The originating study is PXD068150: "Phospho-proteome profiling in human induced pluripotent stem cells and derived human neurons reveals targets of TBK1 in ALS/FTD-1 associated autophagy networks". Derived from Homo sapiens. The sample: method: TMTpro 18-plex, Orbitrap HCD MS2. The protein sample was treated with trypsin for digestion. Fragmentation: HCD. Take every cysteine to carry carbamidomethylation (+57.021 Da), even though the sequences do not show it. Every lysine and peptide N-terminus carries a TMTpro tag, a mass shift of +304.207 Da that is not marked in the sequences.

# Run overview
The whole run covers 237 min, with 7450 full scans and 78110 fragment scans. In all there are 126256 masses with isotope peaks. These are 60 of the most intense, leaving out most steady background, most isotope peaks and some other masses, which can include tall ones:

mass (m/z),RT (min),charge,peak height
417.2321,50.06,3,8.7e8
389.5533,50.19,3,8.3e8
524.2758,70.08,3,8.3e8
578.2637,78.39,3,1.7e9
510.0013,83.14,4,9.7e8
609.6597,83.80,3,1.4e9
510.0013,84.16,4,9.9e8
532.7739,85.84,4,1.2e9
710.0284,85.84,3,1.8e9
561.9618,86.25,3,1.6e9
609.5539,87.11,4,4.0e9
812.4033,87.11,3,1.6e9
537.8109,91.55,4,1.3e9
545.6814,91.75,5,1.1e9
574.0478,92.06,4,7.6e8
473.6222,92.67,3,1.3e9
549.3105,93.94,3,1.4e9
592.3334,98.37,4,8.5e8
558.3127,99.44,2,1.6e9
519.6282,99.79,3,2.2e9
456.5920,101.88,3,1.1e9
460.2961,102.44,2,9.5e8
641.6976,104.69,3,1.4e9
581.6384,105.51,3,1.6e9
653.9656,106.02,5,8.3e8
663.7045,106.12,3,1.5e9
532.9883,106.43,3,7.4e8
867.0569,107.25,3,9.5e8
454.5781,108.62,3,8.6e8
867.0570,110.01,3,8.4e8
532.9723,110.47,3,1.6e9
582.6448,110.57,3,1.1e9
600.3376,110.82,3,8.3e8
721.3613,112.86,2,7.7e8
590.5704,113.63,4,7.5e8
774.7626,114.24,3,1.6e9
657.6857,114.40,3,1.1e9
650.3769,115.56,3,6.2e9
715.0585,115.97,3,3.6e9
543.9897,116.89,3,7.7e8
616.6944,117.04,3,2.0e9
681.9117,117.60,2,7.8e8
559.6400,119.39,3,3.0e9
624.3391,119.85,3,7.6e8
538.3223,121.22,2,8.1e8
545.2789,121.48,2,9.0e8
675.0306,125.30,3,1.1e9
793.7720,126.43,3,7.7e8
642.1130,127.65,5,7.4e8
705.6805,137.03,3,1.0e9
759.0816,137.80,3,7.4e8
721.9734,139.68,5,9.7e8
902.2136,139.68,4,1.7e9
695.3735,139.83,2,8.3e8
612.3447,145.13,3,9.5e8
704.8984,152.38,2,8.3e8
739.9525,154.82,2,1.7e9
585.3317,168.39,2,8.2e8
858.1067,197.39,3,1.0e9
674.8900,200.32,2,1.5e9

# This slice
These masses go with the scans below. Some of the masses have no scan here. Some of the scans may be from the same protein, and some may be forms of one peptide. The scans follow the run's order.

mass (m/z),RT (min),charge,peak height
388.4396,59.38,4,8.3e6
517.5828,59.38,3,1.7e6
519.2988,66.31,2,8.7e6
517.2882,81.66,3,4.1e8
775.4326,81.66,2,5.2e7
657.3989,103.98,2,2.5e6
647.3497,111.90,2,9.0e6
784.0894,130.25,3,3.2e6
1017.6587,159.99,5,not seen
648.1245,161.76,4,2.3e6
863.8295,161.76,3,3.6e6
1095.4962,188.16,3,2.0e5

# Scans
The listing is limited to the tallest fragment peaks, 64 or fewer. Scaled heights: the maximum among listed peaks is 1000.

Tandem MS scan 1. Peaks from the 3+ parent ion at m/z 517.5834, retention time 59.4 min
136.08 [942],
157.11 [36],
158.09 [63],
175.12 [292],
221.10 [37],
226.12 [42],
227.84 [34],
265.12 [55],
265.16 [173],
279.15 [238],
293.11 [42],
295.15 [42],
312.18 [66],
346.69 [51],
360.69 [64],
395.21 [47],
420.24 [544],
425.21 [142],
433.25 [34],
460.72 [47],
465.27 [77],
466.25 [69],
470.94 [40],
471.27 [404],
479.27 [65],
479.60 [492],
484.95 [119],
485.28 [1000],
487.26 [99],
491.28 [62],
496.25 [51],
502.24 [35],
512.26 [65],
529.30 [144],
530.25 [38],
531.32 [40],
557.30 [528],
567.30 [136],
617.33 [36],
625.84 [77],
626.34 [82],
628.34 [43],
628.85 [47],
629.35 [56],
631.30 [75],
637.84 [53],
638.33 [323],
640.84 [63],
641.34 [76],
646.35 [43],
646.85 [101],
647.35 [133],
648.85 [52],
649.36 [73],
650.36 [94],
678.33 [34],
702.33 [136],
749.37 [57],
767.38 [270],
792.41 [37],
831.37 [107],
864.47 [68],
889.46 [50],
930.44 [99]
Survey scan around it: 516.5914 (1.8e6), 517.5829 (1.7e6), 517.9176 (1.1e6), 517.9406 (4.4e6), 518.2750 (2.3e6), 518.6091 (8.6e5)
Top hit: DHYEATAM(ox)HR - 0.99
Ion assignments:
136.08 [942] (imm. Y),
157.11 [36] (y1-H2O),
158.09 [63] (y1-NH3),
175.12 [292] (y1),
221.10 [37] (?),
226.12 [42] (?),
227.84 [34] (?),
265.12 [55] (internal-YE-CO),
265.16 [173] (?),
279.15 [238] (b2++),
293.11 [42] (internal-YE),
295.15 [42] (y2-NH3),
312.18 [66] (y2),
346.69 [51] (?),
360.69 [64] (b3++),
395.21 [47] (y3-CH4SO),
420.24 [544] (b1),
425.21 [142] (b4++),
433.25 [34] (?),
460.72 [47] (b5++),
465.27 [77] (?),
466.25 [69] (y4-CH4SO),
470.94 [40] (?),
471.27 [404] (?),
479.27 [65] (?),
479.60 [492] (?),
484.95 [119] (?),
485.28 [1000] (?),
487.26 [99] (?),
491.28 [62] (?),
496.25 [51] (precursor-CH4SO+++),
502.24 [35] (b6-H2O++),
512.26 [65] (?),
529.30 [144] (a2),
530.25 [38] (y4),
531.32 [40] (?),
557.30 [528] (b2),
567.30 [136] (y5-CH4SO),
617.33 [36] (?),
625.84 [77] (?),
626.34 [82] (?),
628.34 [43] (?),
628.85 [47] (?),
629.35 [56] (?),
631.30 [75] (y5),
637.84 [53] (?),
638.33 [323] (y6-CH4SO),
640.84 [63] (?),
641.34 [76] (?),
646.35 [43] (?),
646.85 [101] (?),
647.35 [133] (?),
648.85 [52] (?),
649.36 [73] (?),
650.36 [94] (?),
678.33 [34] (?),
702.33 [136] (y6),
749.37 [57] (?),
767.38 [270] (y7-CH4SO),
792.41 [37] (?),
831.37 [107] (y7),
864.47 [68] (?),
889.46 [50] (?),
930.44 [99] (y8-CH4SO)

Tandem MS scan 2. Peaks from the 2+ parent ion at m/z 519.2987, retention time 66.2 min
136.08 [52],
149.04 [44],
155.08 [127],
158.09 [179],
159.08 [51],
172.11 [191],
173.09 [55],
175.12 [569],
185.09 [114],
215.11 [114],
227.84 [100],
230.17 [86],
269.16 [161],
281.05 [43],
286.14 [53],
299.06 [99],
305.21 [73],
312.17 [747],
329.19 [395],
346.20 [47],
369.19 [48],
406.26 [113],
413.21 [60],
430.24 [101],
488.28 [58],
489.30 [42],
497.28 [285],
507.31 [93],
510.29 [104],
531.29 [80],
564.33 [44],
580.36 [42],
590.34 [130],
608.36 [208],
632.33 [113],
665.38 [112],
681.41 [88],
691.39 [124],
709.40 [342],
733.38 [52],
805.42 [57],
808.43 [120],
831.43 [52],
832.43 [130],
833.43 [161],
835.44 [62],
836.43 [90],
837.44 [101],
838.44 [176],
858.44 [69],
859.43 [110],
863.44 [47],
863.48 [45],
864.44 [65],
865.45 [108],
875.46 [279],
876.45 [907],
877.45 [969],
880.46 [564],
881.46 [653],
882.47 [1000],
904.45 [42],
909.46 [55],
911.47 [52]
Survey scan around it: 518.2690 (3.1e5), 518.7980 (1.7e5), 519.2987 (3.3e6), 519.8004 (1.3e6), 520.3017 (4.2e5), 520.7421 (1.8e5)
Top hit: TTTTPGR - 0.99
Ion assignments:
136.08 [52] (?),
149.04 [44] (?),
155.08 [127] (?),
158.09 [179] (y1-NH3),
159.08 [51] (?),
172.11 [191] (?),
173.09 [55] (?),
175.12 [569] (y1),
185.09 [114] (?),
215.11 [114] (y2-NH3),
227.84 [100] (?),
230.17 [86] (?),
269.16 [161] (?),
281.05 [43] (?),
286.14 [53] (?),
299.06 [99] (?),
305.21 [73] (tag ion),
312.17 [747] (y3-NH3),
329.19 [395] (y3),
346.20 [47] (?),
369.19 [48] (?),
406.26 [113] (b1),
413.21 [60] (y4-NH3),
430.24 [101] (y4),
488.28 [58] (?),
489.30 [42] (b2-H2O),
497.28 [285] (?),
507.31 [93] (b2),
510.29 [104] (precursor-H2O++),
531.29 [80] (y5),
564.33 [44] (?),
580.36 [42] (a3),
590.34 [130] (b3-H2O),
608.36 [208] (b3),
632.33 [113] (y6),
665.38 [112] (?),
681.41 [88] (a4),
691.39 [124] (b4-H2O),
709.40 [342] (b4),
733.38 [52] (?),
805.42 [57] (?),
808.43 [120] (?),
831.43 [52] (?),
832.43 [130] (?),
833.43 [161] (?),
835.44 [62] (?),
836.43 [90] (?),
837.44 [101] (?),
838.44 [176] (?),
858.44 [69] (?),
859.43 [110] (?),
863.44 [47] (?),
863.48 [45] (b6),
864.44 [65] (?),
865.45 [108] (?),
875.46 [279] (?),
876.45 [907] (?),
877.45 [969] (?),
880.46 [564] (?),
881.46 [653] (?),
882.47 [1000] (?),
904.45 [42] (?),
909.46 [55] (?),
911.47 [52] (?)

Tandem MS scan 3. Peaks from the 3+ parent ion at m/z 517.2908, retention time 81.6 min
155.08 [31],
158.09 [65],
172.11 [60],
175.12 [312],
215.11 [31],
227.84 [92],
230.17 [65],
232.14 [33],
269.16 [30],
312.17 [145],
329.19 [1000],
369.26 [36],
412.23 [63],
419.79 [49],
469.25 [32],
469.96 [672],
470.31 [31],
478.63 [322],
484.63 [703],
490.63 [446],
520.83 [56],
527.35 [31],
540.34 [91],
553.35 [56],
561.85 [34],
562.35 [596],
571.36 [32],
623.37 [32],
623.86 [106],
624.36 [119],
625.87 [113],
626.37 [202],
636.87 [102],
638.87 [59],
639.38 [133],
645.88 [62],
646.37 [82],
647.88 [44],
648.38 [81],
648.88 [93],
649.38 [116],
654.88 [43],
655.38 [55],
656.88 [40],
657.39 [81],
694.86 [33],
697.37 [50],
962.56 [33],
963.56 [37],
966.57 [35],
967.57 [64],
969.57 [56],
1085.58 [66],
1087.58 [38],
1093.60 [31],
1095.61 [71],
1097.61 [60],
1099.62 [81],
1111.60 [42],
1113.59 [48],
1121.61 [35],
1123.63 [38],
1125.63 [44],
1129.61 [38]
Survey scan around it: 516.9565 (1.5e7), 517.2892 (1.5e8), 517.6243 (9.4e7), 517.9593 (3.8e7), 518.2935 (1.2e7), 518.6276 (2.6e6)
Top hit: KTTTT(ph)PGR - 0.99
Ion assignments:
155.08 [31] (internal-PG),
158.09 [65] (y1-NH3),
172.11 [60] (?),
175.12 [312] (y1),
215.11 [31] (y2-NH3),
227.84 [92] (?),
230.17 [65] (?),
232.14 [33] (y2),
269.16 [30] (?),
312.17 [145] (y3-NH3),
329.19 [1000] (y3),
369.26 [36] (b1++),
412.23 [63] (y4-H3PO4),
419.79 [49] (b2++),
469.25 [32] (?),
469.96 [672] (?),
470.31 [31] (b3++),
478.63 [322] (?),
484.63 [703] (precursor-H3PO4+++),
490.63 [446] (?),
520.83 [56] (b4++),
527.35 [31] (?),
540.34 [91] (?),
553.35 [56] (?),
561.85 [34] (?),
562.35 [596] (b5-H3PO4++),
571.36 [32] (?),
623.37 [32] (?),
623.86 [106] (?),
624.36 [119] (?),
625.87 [113] (?),
626.37 [202] (?),
636.87 [102] (?),
638.87 [59] (?),
639.38 [133] (?),
645.88 [62] (?),
646.37 [82] (?),
647.88 [44] (?),
648.38 [81] (?),
648.88 [93] (?),
649.38 [116] (?),
654.88 [43] (?),
655.38 [55] (?),
656.88 [40] (?),
657.39 [81] (?),
694.86 [33] (?),
697.37 [50] (?),
962.56 [33] (?),
963.56 [37] (?),
966.57 [35] (?),
967.57 [64] (?),
969.57 [56] (?),
1085.58 [66] (?),
1087.58 [38] (?),
1093.60 [31] (?),
1095.61 [71] (?),
1097.61 [60] (?),
1099.62 [81] (?),
1111.60 [42] (?),
1113.59 [48] (?),
1121.61 [35] (?),
1123.63 [38] (?),
1125.63 [44] (?),
1129.61 [38] (?)

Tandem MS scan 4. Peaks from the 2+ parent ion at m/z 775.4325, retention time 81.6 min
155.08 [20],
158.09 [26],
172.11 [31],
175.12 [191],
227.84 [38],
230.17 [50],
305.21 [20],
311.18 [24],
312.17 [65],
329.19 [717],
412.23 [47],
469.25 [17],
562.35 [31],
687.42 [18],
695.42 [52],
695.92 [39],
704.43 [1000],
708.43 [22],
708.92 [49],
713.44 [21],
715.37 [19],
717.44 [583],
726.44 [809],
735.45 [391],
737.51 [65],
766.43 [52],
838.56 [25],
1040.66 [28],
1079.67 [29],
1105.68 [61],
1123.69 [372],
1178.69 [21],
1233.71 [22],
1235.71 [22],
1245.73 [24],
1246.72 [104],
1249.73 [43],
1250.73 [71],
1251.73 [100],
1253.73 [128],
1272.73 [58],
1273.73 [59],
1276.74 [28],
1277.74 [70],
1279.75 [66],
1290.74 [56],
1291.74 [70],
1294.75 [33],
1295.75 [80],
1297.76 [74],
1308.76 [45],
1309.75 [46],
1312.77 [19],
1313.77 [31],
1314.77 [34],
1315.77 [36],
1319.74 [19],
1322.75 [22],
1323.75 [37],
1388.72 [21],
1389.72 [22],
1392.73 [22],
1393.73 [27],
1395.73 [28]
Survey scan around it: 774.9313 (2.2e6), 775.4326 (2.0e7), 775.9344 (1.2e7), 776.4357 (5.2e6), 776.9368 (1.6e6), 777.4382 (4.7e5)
Top hit: KTTTT(ph)PGR - 0.99
Ion assignments:
155.08 [20] (?),
158.09 [26] (y1-NH3),
172.11 [31] (?),
175.12 [191] (y1),
227.84 [38] (?),
230.17 [50] (?),
305.21 [20] (tag ion),
311.18 [24] (y3-H2O),
312.17 [65] (y3-NH3),
329.19 [717] (y3),
412.23 [47] (y4-H3PO4),
469.25 [17] (?),
562.35 [31] (b5-H3PO4++),
687.42 [18] (?),
695.42 [52] (?),
695.92 [39] (?),
704.43 [1000] (?),
708.43 [22] (?),
708.92 [49] (?),
713.44 [21] (?),
715.37 [19] (y7-H3PO4),
717.44 [583] (?),
726.44 [809] (precursor-H3PO4++),
735.45 [391] (?),
737.51 [65] (b1),
766.43 [52] (precursor-H2O++),
838.56 [25] (b2),
1040.66 [28] (b4),
1079.67 [29] (?),
1105.68 [61] (?),
1123.69 [372] (b5-H3PO4),
1178.69 [21] (?),
1233.71 [22] (?),
1235.71 [22] (?),
1245.73 [24] (?),
1246.72 [104] (?),
1249.73 [43] (?),
1250.73 [71] (?),
1251.73 [100] (?),
1253.73 [128] (?),
1272.73 [58] (?),
1273.73 [59] (?),
1276.74 [28] (?),
1277.74 [70] (?),
1279.75 [66] (?),
1290.74 [56] (?),
1291.74 [70] (?),
1294.75 [33] (?),
1295.75 [80] (?),
1297.76 [74] (?),
1308.76 [45] (?),
1309.75 [46] (?),
1312.77 [19] (?),
1313.77 [31] (?),
1314.77 [34] (?),
1315.77 [36] (?),
1319.74 [19] (?),
1322.75 [22] (?),
1323.75 [37] (?),
1388.72 [21] (?),
1389.72 [22] (?),
1392.73 [22] (?),
1393.73 [27] (?),
1395.73 [28] (?)

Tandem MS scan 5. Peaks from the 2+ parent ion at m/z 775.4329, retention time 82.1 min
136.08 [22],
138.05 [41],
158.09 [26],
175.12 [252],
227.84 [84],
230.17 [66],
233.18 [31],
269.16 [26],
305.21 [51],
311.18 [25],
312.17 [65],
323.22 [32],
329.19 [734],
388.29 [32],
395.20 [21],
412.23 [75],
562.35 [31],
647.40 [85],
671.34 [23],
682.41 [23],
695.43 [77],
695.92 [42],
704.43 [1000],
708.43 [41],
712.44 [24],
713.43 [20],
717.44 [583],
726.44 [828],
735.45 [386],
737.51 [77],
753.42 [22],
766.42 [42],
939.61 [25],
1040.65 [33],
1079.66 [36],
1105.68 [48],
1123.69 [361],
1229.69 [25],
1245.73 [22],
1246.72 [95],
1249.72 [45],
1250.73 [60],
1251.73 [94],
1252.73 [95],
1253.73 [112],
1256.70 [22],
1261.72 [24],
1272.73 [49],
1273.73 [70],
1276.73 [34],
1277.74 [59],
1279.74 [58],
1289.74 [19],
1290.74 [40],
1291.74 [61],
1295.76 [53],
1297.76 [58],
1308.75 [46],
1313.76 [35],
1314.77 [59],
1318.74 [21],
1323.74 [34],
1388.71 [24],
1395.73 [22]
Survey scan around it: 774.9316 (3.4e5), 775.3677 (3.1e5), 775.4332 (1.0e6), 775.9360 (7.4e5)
Same precursor as scan 4. The peaks in common include that scan's b1, b4, y1 and y3.
Top hit: KTTTT(ph)PGR - 0.99
Ion assignments:
136.08 [22] (?),
138.05 [41] (?),
158.09 [26] (y1-NH3),
175.12 [252] (y1),
227.84 [84] (?),
230.17 [66] (?),
233.18 [31] (?),
269.16 [26] (?),
305.21 [51] (tag ion),
311.18 [25] (y3-H2O),
312.17 [65] (y3-NH3),
323.22 [32] (?),
329.19 [734] (y3),
388.29 [32] (?),
395.20 [21] (?),
412.23 [75] (y4-H3PO4),
562.35 [31] (b5-H3PO4++),
647.40 [85] (?),
671.34 [23] (?),
682.41 [23] (?),
695.43 [77] (?),
695.92 [42] (?),
704.43 [1000] (?),
708.43 [41] (?),
712.44 [24] (?),
713.43 [20] (?),
717.44 [583] (?),
726.44 [828] (precursor-H3PO4++),
735.45 [386] (?),
737.51 [77] (b1),
753.42 [22] (?),
766.42 [42] (precursor-H2O++),
939.61 [25] (b3),
1040.65 [33] (b4),
1079.66 [36] (?),
1105.68 [48] (?),
1123.69 [361] (b5-H3PO4),
1229.69 [25] (?),
1245.73 [22] (?),
1246.72 [95] (?),
1249.72 [45] (?),
1250.73 [60] (?),
1251.73 [94] (?),
1252.73 [95] (?),
1253.73 [112] (?),
1256.70 [22] (?),
1261.72 [24] (?),
1272.73 [49] (?),
1273.73 [70] (?),
1276.73 [34] (?),
1277.74 [59] (?),
1279.74 [58] (?),
1289.74 [19] (?),
1290.74 [40] (?),
1291.74 [61] (?),
1295.76 [53] (?),
1297.76 [58] (?),
1308.75 [46] (?),
1313.76 [35] (?),
1314.77 [59] (?),
1318.74 [21] (?),
1323.74 [34] (?),
1388.71 [24] (?),
1395.73 [22] (?)

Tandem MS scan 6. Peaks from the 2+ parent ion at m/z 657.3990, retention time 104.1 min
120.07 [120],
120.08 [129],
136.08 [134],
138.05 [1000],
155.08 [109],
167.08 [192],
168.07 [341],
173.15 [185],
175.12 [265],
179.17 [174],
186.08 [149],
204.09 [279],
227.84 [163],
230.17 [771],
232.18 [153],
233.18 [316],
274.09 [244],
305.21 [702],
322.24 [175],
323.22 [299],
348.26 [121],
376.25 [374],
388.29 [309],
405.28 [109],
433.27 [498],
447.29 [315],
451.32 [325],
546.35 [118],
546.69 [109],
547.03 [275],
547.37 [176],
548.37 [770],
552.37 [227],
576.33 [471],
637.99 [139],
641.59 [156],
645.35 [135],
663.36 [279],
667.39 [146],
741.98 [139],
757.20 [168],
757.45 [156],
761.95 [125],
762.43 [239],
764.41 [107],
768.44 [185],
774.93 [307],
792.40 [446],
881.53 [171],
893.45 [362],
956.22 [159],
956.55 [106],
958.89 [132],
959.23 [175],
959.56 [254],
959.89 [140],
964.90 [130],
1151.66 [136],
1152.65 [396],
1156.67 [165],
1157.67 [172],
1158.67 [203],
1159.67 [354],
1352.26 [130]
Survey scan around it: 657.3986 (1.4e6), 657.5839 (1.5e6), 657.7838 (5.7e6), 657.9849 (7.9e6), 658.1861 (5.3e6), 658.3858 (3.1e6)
Top hit: AGTEVTK - 0.60; something else - 0.40
Ion assignments:
120.07 [120] (?),
120.08 [129] (?),
136.08 [134] (?),
138.05 [1000] (?),
155.08 [109] (?),
167.08 [192] (?),
168.07 [341] (?),
173.15 [185] (?),
175.12 [265] (?),
179.17 [174] (?),
186.08 [149] (?),
204.09 [279] (?),
227.84 [163] (?),
230.17 [771] (?),
232.18 [153] (?),
233.18 [316] (?),
274.09 [244] (?),
305.21 [702] (tag ion),
322.24 [175] (?),
323.22 [299] (?),
348.26 [121] (a1),
376.25 [374] (b1),
388.29 [309] (?),
405.28 [109] (a2),
433.27 [498] (b2),
447.29 [315] (?),
451.32 [325] (y1),
546.35 [118] (?),
546.69 [109] (?),
547.03 [275] (?),
547.37 [176] (?),
548.37 [770] (?),
552.37 [227] (y2),
576.33 [471] (?),
637.99 [139] (?),
641.59 [156] (?),
645.35 [135] (b4-H2O),
663.36 [279] (b4),
667.39 [146] (?),
741.98 [139] (?),
757.20 [168] (?),
757.45 [156] (?),
761.95 [125] (?),
762.43 [239] (b5),
764.41 [107] (?),
768.44 [185] (?),
774.93 [307] (?),
792.40 [446] (?),
881.53 [171] (y5),
893.45 [362] (?),
956.22 [159] (?),
956.55 [106] (?),
958.89 [132] (?),
959.23 [175] (?),
959.56 [254] (?),
959.89 [140] (?),
964.90 [130] (?),
1151.66 [136] (?),
1152.65 [396] (?),
1156.67 [165] (?),
1157.67 [172] (?),
1158.67 [203] (?),
1159.67 [354] (?),
1352.26 [130] (?)

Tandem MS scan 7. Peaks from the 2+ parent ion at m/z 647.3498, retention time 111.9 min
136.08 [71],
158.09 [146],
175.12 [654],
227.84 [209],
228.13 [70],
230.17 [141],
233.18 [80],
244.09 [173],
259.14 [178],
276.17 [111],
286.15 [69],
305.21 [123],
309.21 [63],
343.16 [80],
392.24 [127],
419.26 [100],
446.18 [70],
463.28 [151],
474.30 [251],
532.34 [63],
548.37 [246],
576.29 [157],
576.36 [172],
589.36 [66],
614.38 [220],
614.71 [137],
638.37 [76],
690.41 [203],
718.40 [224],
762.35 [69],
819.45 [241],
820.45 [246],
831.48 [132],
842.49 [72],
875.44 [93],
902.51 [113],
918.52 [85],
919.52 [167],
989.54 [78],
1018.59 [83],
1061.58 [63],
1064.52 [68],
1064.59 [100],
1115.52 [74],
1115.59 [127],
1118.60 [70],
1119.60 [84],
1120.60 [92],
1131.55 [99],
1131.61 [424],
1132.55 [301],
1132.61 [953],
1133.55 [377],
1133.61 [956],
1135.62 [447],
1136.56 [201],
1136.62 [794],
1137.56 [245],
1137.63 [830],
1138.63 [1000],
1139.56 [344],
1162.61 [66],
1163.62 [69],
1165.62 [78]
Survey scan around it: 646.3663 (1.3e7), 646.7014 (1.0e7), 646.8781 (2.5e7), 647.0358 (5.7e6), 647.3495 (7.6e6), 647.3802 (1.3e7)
Top hit: NLGELCQR - 0.90
Ion assignments:
136.08 [71] (?),
158.09 [146] (y1-NH3),
175.12 [654] (y1),
227.84 [209] (?),
228.13 [70] (?),
230.17 [141] (?),
233.18 [80] (?),
244.09 [173] (?),
259.14 [178] (?),
276.17 [111] (?),
286.15 [69] (y2-NH3),
305.21 [123] (tag ion),
309.21 [63] (?),
343.16 [80] (?),
392.24 [127] (?),
419.26 [100] (b1),
446.18 [70] (y3-NH3),
463.28 [151] (?),
474.30 [251] (?),
532.34 [63] (b2),
548.37 [246] (?),
576.29 [157] (y4),
576.36 [172] (?),
589.36 [66] (b3),
614.38 [220] (?),
614.71 [137] (?),
638.37 [76] (?),
690.41 [203] (a4),
718.40 [224] (b4),
762.35 [69] (y6),
819.45 [241] (?),
820.45 [246] (?),
831.48 [132] (b5),
842.49 [72] (?),
875.44 [93] (y7),
902.51 [113] (?),
918.52 [85] (?),
919.52 [167] (?),
989.54 [78] (?),
1018.59 [83] (?),
1061.58 [63] (?),
1064.52 [68] (?),
1064.59 [100] (?),
1115.52 [74] (?),
1115.59 [127] (?),
1118.60 [70] (?),
1119.60 [84] (?),
1120.60 [92] (?),
1131.55 [99] (?),
1131.61 [424] (?),
1132.55 [301] (?),
1132.61 [953] (?),
1133.55 [377] (?),
1133.61 [956] (?),
1135.62 [447] (?),
1136.56 [201] (?),
1136.62 [794] (?),
1137.56 [245] (?),
1137.63 [830] (?),
1138.63 [1000] (?),
1139.56 [344] (?),
1162.61 [66] (?),
1163.62 [69] (?),
1165.62 [78] (?)

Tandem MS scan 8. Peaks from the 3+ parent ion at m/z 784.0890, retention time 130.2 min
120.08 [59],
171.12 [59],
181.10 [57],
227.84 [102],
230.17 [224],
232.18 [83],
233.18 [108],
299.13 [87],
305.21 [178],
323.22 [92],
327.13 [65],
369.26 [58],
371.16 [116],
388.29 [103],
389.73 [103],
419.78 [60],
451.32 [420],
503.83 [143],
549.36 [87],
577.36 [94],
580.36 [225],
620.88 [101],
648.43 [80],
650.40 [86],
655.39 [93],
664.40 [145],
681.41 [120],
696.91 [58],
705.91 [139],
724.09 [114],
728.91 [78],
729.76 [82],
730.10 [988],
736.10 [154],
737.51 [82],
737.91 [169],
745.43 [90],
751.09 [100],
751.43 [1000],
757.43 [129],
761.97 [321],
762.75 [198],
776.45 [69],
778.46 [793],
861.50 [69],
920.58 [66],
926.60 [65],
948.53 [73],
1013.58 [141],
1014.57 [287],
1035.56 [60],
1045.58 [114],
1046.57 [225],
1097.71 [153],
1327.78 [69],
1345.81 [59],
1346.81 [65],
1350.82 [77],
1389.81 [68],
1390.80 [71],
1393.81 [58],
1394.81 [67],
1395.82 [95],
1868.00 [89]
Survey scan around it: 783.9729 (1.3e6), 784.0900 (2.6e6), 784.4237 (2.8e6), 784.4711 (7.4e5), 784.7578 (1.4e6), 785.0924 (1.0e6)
Top hit: KTVS(ph)FSSM(ox)PTEK - 0.98
Ion assignments:
120.08 [59] (imm. F),
171.12 [59] (?),
181.10 [57] (?),
227.84 [102] (?),
230.17 [224] (?),
232.18 [83] (?),
233.18 [108] (?),
299.13 [87] (?),
305.21 [178] (tag ion),
323.22 [92] (?),
327.13 [65] (?),
369.26 [58] (b1++),
371.16 [116] (?),
388.29 [103] (?),
389.73 [103] (y4++),
419.78 [60] (b2++),
451.32 [420] (y1),
503.83 [143] (b4-H3PO4++),
549.36 [87] (?),
577.36 [94] (b5-H3PO4++),
580.36 [225] (y2),
620.88 [101] (b6-H3PO4++),
648.43 [80] (?),
650.40 [86] (?),
655.39 [93] (?),
664.40 [145] (?),
681.41 [120] (y3),
696.91 [58] (?),
705.91 [139] (?),
724.09 [114] (?),
728.91 [78] (?),
729.76 [82] (?),
730.10 [988] (?),
736.10 [154] (?),
737.51 [82] (b1),
737.91 [169] (b8-H3PO4++),
745.43 [90] (?),
751.09 [100] (?),
751.43 [1000] (precursor-H3PO4+++),
757.43 [129] (?),
761.97 [321] (?),
762.75 [198] (precursor-CH4SO+++),
776.45 [69] (?),
778.46 [793] (y4),
861.50 [69] (y5-CH4SO),
920.58 [66] (?),
926.60 [65] (?),
948.53 [73] (y6-CH4SO),
1013.58 [141] (?),
1014.57 [287] (?),
1035.56 [60] (y7-CH4SO),
1045.58 [114] (?),
1046.57 [225] (?),
1097.71 [153] (?),
1327.78 [69] (b7-H3PO4),
1345.81 [59] (?),
1346.81 [65] (?),
1350.82 [77] (?),
1389.81 [68] (?),
1390.80 [71] (?),
1393.81 [58] (?),
1394.81 [67] (?),
1395.82 [95] (?),
1868.00 [89] (?)

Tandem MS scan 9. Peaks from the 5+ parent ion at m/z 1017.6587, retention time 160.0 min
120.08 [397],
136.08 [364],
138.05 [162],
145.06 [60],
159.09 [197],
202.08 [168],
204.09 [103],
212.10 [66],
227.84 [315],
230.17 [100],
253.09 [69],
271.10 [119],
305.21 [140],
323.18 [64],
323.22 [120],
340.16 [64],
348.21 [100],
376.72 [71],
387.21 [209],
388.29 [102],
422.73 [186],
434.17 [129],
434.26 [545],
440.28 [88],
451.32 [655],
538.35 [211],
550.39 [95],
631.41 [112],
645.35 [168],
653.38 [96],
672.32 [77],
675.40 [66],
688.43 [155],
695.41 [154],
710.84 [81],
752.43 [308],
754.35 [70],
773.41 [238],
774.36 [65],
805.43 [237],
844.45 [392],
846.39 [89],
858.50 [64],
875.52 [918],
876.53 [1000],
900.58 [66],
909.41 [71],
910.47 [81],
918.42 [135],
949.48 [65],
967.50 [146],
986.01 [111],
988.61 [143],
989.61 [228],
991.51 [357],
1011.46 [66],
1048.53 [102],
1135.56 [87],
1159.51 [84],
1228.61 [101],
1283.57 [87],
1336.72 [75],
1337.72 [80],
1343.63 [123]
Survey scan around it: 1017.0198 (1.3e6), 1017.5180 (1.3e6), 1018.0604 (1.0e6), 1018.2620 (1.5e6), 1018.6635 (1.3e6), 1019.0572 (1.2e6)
Top hit: no peptide assigned

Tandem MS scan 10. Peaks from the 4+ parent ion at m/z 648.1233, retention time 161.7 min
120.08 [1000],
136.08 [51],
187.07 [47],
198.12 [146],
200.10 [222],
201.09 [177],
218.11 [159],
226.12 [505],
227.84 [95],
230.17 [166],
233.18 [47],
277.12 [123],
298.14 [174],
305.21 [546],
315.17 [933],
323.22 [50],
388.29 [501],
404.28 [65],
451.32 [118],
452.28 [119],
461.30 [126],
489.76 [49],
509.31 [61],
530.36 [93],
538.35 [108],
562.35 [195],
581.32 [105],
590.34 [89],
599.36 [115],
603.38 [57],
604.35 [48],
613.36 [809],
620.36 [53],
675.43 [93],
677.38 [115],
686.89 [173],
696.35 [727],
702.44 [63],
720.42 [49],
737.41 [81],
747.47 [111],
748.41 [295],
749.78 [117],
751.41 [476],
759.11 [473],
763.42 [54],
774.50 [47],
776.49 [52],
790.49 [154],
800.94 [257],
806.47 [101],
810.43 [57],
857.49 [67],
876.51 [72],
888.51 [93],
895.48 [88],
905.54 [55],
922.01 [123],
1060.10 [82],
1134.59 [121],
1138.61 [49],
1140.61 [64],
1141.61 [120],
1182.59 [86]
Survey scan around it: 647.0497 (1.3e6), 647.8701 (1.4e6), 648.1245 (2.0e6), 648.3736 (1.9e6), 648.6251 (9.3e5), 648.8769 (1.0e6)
Top hit: FEDPKFEVIEKPQA - 0.99
Ion assignments:
120.08 [1000] (imm. F),
136.08 [51] (?),
187.07 [47] (?),
198.12 [146] (internal-PQ-CO),
200.10 [222] (y2-H2O),
201.09 [177] (y2-NH3),
218.11 [159] (y2),
226.12 [505] (internal-PQ),
227.84 [95] (?),
230.17 [166] (?),
233.18 [47] (?),
277.12 [123] (internal-FE),
298.14 [174] (y3-NH3),
305.21 [546] (tag ion),
315.17 [933] (y3),
323.22 [50] (?),
388.29 [501] (?),
404.28 [65] (?),
451.32 [118] (?),
452.28 [119] (b1),
461.30 [126] (?),
489.76 [49] (?),
509.31 [61] (?),
530.36 [93] (internal-PK),
538.35 [108] (?),
562.35 [195] (internal-EK),
581.32 [105] (b2),
590.34 [89] (?),
599.36 [115] (?),
603.38 [57] (?),
604.35 [48] (b5-H2O++),
613.36 [809] (b5++),
620.36 [53] (?),
675.43 [93] (internal-IEK),
677.38 [115] (?),
686.89 [173] (b6++),
696.35 [727] (b3),
702.44 [63] (?),
720.42 [49] (?),
737.41 [81] (?),
747.47 [111] (y4),
748.41 [295] (?),
749.78 [117] (?),
751.41 [476] (b7++),
759.11 [473] (b11+++),
763.42 [54] (?),
774.50 [47] (internal-VIEK),
776.49 [52] (?),
790.49 [154] (?),
800.94 [257] (b8++),
806.47 [101] (internal-PKFE),
810.43 [57] (?),
857.49 [67] (b9++),
876.51 [72] (y5),
888.51 [93] (?),
895.48 [88] (?),
905.54 [55] (internal-PKFEV),
922.01 [123] (b10++),
1060.10 [82] (?),
1134.59 [121] (?),
1138.61 [49] (?),
1140.61 [64] (?),
1141.61 [120] (?),
1182.59 [86] (?)

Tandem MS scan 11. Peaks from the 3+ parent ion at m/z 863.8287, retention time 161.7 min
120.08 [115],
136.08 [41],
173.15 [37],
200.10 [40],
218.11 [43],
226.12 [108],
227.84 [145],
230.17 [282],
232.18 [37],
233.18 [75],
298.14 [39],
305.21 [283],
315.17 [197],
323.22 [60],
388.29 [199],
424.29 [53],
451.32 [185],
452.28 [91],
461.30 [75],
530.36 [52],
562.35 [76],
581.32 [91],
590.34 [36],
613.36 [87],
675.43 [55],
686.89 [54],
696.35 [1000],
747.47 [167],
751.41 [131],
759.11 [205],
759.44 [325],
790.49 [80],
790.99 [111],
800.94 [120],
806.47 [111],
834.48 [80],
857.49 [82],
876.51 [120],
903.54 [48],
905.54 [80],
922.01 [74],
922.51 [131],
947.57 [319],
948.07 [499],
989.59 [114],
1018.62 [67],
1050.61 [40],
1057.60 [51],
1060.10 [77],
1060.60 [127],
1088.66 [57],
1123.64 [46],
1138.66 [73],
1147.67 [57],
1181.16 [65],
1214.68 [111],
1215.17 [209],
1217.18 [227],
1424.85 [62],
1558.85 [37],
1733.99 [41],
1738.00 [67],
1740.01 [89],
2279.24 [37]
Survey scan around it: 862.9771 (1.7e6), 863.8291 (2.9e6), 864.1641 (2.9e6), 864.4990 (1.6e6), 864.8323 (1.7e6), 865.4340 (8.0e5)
The same neutral mass as scan 10, in a different charge state and at about the same time. Shared peaks include scan 10's b7++, b8++, b9++, b10++, y2, y3, y4 and y5.
Top hit: FEDPKFEVIEKPQA - 0.99
Ion assignments:
120.08 [115] (imm. F),
136.08 [41] (?),
173.15 [37] (?),
200.10 [40] (y2-H2O),
218.11 [43] (y2),
226.12 [108] (?),
227.84 [145] (?),
230.17 [282] (?),
232.18 [37] (?),
233.18 [75] (?),
298.14 [39] (y3-NH3),
305.21 [283] (tag ion),
315.17 [197] (y3),
323.22 [60] (?),
388.29 [199] (?),
424.29 [53] (a1),
451.32 [185] (?),
452.28 [91] (b1),
461.30 [75] (?),
530.36 [52] (?),
562.35 [76] (?),
581.32 [91] (b2),
590.34 [36] (?),
613.36 [87] (b5++),
675.43 [55] (internal-IEK),
686.89 [54] (b6++),
696.35 [1000] (b3),
747.47 [167] (y4),
751.41 [131] (b7++),
759.11 [205] (?),
759.44 [325] (?),
790.49 [80] (?),
790.99 [111] (?),
800.94 [120] (b8++),
806.47 [111] (internal-PKFE),
834.48 [80] (?),
857.49 [82] (b9++),
876.51 [120] (y5),
903.54 [48] (?),
905.54 [80] (internal-PKFEV),
922.01 [74] (b10++),
922.51 [131] (b10++ isotope),
947.57 [319] (y11++),
948.07 [499] (y11++ isotope),
989.59 [114] (y6),
1018.62 [67] (internal-PKFEVI),
1050.61 [40] (?),
1057.60 [51] (?),
1060.10 [77] (?),
1060.60 [127] (y13-H2O++),
1088.66 [57] (y7),
1123.64 [46] (?),
1138.66 [73] (?),
1147.67 [57] (?),
1181.16 [65] (?),
1214.68 [111] (?),
1215.17 [209] (?),
1217.18 [227] (?),
1424.85 [62] (?),
1558.85 [37] (?),
1733.99 [41] (?),
1738.00 [67] (?),
1740.01 [89] (?),
2279.24 [37] (?)

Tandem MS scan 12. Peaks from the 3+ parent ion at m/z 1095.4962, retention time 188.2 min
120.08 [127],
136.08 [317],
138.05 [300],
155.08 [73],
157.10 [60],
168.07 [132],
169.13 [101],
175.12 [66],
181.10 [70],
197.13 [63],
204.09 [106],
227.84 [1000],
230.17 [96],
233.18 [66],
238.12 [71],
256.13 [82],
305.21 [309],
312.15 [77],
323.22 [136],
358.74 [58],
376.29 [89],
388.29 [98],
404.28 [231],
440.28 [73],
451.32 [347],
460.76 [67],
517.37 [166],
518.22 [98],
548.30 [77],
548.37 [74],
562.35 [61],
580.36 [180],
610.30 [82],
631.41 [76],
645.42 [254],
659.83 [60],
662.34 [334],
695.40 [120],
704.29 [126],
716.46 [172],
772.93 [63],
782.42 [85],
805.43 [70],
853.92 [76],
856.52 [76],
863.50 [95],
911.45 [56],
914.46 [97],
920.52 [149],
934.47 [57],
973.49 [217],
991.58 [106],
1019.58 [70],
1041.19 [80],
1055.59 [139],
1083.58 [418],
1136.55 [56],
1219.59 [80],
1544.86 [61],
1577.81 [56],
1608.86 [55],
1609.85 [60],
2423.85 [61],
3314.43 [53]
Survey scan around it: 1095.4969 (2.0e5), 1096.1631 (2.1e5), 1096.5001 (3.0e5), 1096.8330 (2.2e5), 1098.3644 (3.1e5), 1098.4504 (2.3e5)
Top hit: VLQAM(ox)GYPTGFDADIECM(ox)S(ph)SDEK - 0.75; VLQAM(ox)GYPT(ph)GFDADIECM(ox)SSDEK - 0.15; something else - 0.10
Localization is not certain.
Ion assignments under the best match:
120.08 [127] (imm. F),
136.08 [317] (imm. Y),
138.05 [300] (?),
155.08 [73] (?),
157.10 [60] (?),
168.07 [132] (?),
169.13 [101] (?),
175.12 [66] (?),
181.10 [70] (?),
197.13 [63] (?),
204.09 [106] (?),
227.84 [1000] (?),
230.17 [96] (?),
233.18 [66] (?),
238.12 [71] (internal-PTG-H2O),
256.13 [82] (internal-PTG),
305.21 [309] (tag ion),
312.15 [77] (?),
323.22 [136] (?),
358.74 [58] (?),
376.29 [89] (a1),
388.29 [98] (?),
404.28 [231] (b1),
440.28 [73] (?),
451.32 [347] (y1),
460.76 [67] (?),
517.37 [166] (b2),
518.22 [98] (internal-PTGFD),
548.30 [77] (?),
548.37 [74] (?),
562.35 [61] (y2-H2O),
580.36 [180] (y2),
610.30 [82] (?),
631.41 [76] (?),
645.42 [254] (b3),
659.83 [60] (?),
662.34 [334] (?),
695.40 [120] (?),
704.29 [126] (?),
716.46 [172] (b4),
772.93 [63] (?),
782.42 [85] (y4),
805.43 [70] (?),
853.92 [76] (?),
856.52 [76] (b6-CH4SO),
863.50 [95] (b5),
911.45 [56] (?),
914.46 [97] (?),
920.52 [149] (b6),
934.47 [57] (?),
973.49 [217] (?),
991.58 [106] (?),
1019.58 [70] (b7-CH4SO),
1041.19 [80] (?),
1055.59 [139] (a7),
1083.58 [418] (b7),
1136.55 [56] (?),
1219.59 [80] (?),
1544.86 [61] (?),
1577.81 [56] (?),
1608.86 [55] (?),
1609.85 [60] (?),
2423.85 [61] (?),
3314.43 [53] (?)

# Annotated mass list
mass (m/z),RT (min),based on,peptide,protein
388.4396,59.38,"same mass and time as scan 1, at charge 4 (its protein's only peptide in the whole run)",DHYEATAM(ox)HR,PSMD10 (rests on one peptide)
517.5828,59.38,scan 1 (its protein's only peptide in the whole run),DHYEATAM(ox)HR,PSMD10 (rests on one peptide)
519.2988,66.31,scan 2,TTTTPGR,HMGA1
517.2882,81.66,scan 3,KTTTT(ph)PGR,HMGA1
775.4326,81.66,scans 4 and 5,KTTTT(ph)PGR,HMGA1
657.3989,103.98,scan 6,AGTEVTK (uncertain),"PLCL2, if the peptide is right"
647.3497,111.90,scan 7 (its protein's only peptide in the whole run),NLGELCQR,RABAC1 (or a close relative) (rests on one peptide)
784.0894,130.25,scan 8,KTVS(ph)FSSM(ox)PTEK,PLCL2
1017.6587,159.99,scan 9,not assigned,-
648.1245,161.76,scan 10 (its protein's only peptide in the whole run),FEDPKFEVIEKPQA,ATP5PF (rests on one peptide)
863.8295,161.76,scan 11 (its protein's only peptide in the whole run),FEDPKFEVIEKPQA,ATP5PF (rests on one peptide)
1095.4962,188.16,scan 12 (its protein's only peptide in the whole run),VLQAM(ox)GYPTGFDADIECM(ox)S(ph)SDEK (site uncertain),STRBP (rests on one peptide)

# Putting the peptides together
- Scans 2, 3, 4 and 5: 2 peptides of High mobility group protein HMG-I/HMG-Y (HMGA1, P17096). These scans cover residues 74-81 of its 107 residues.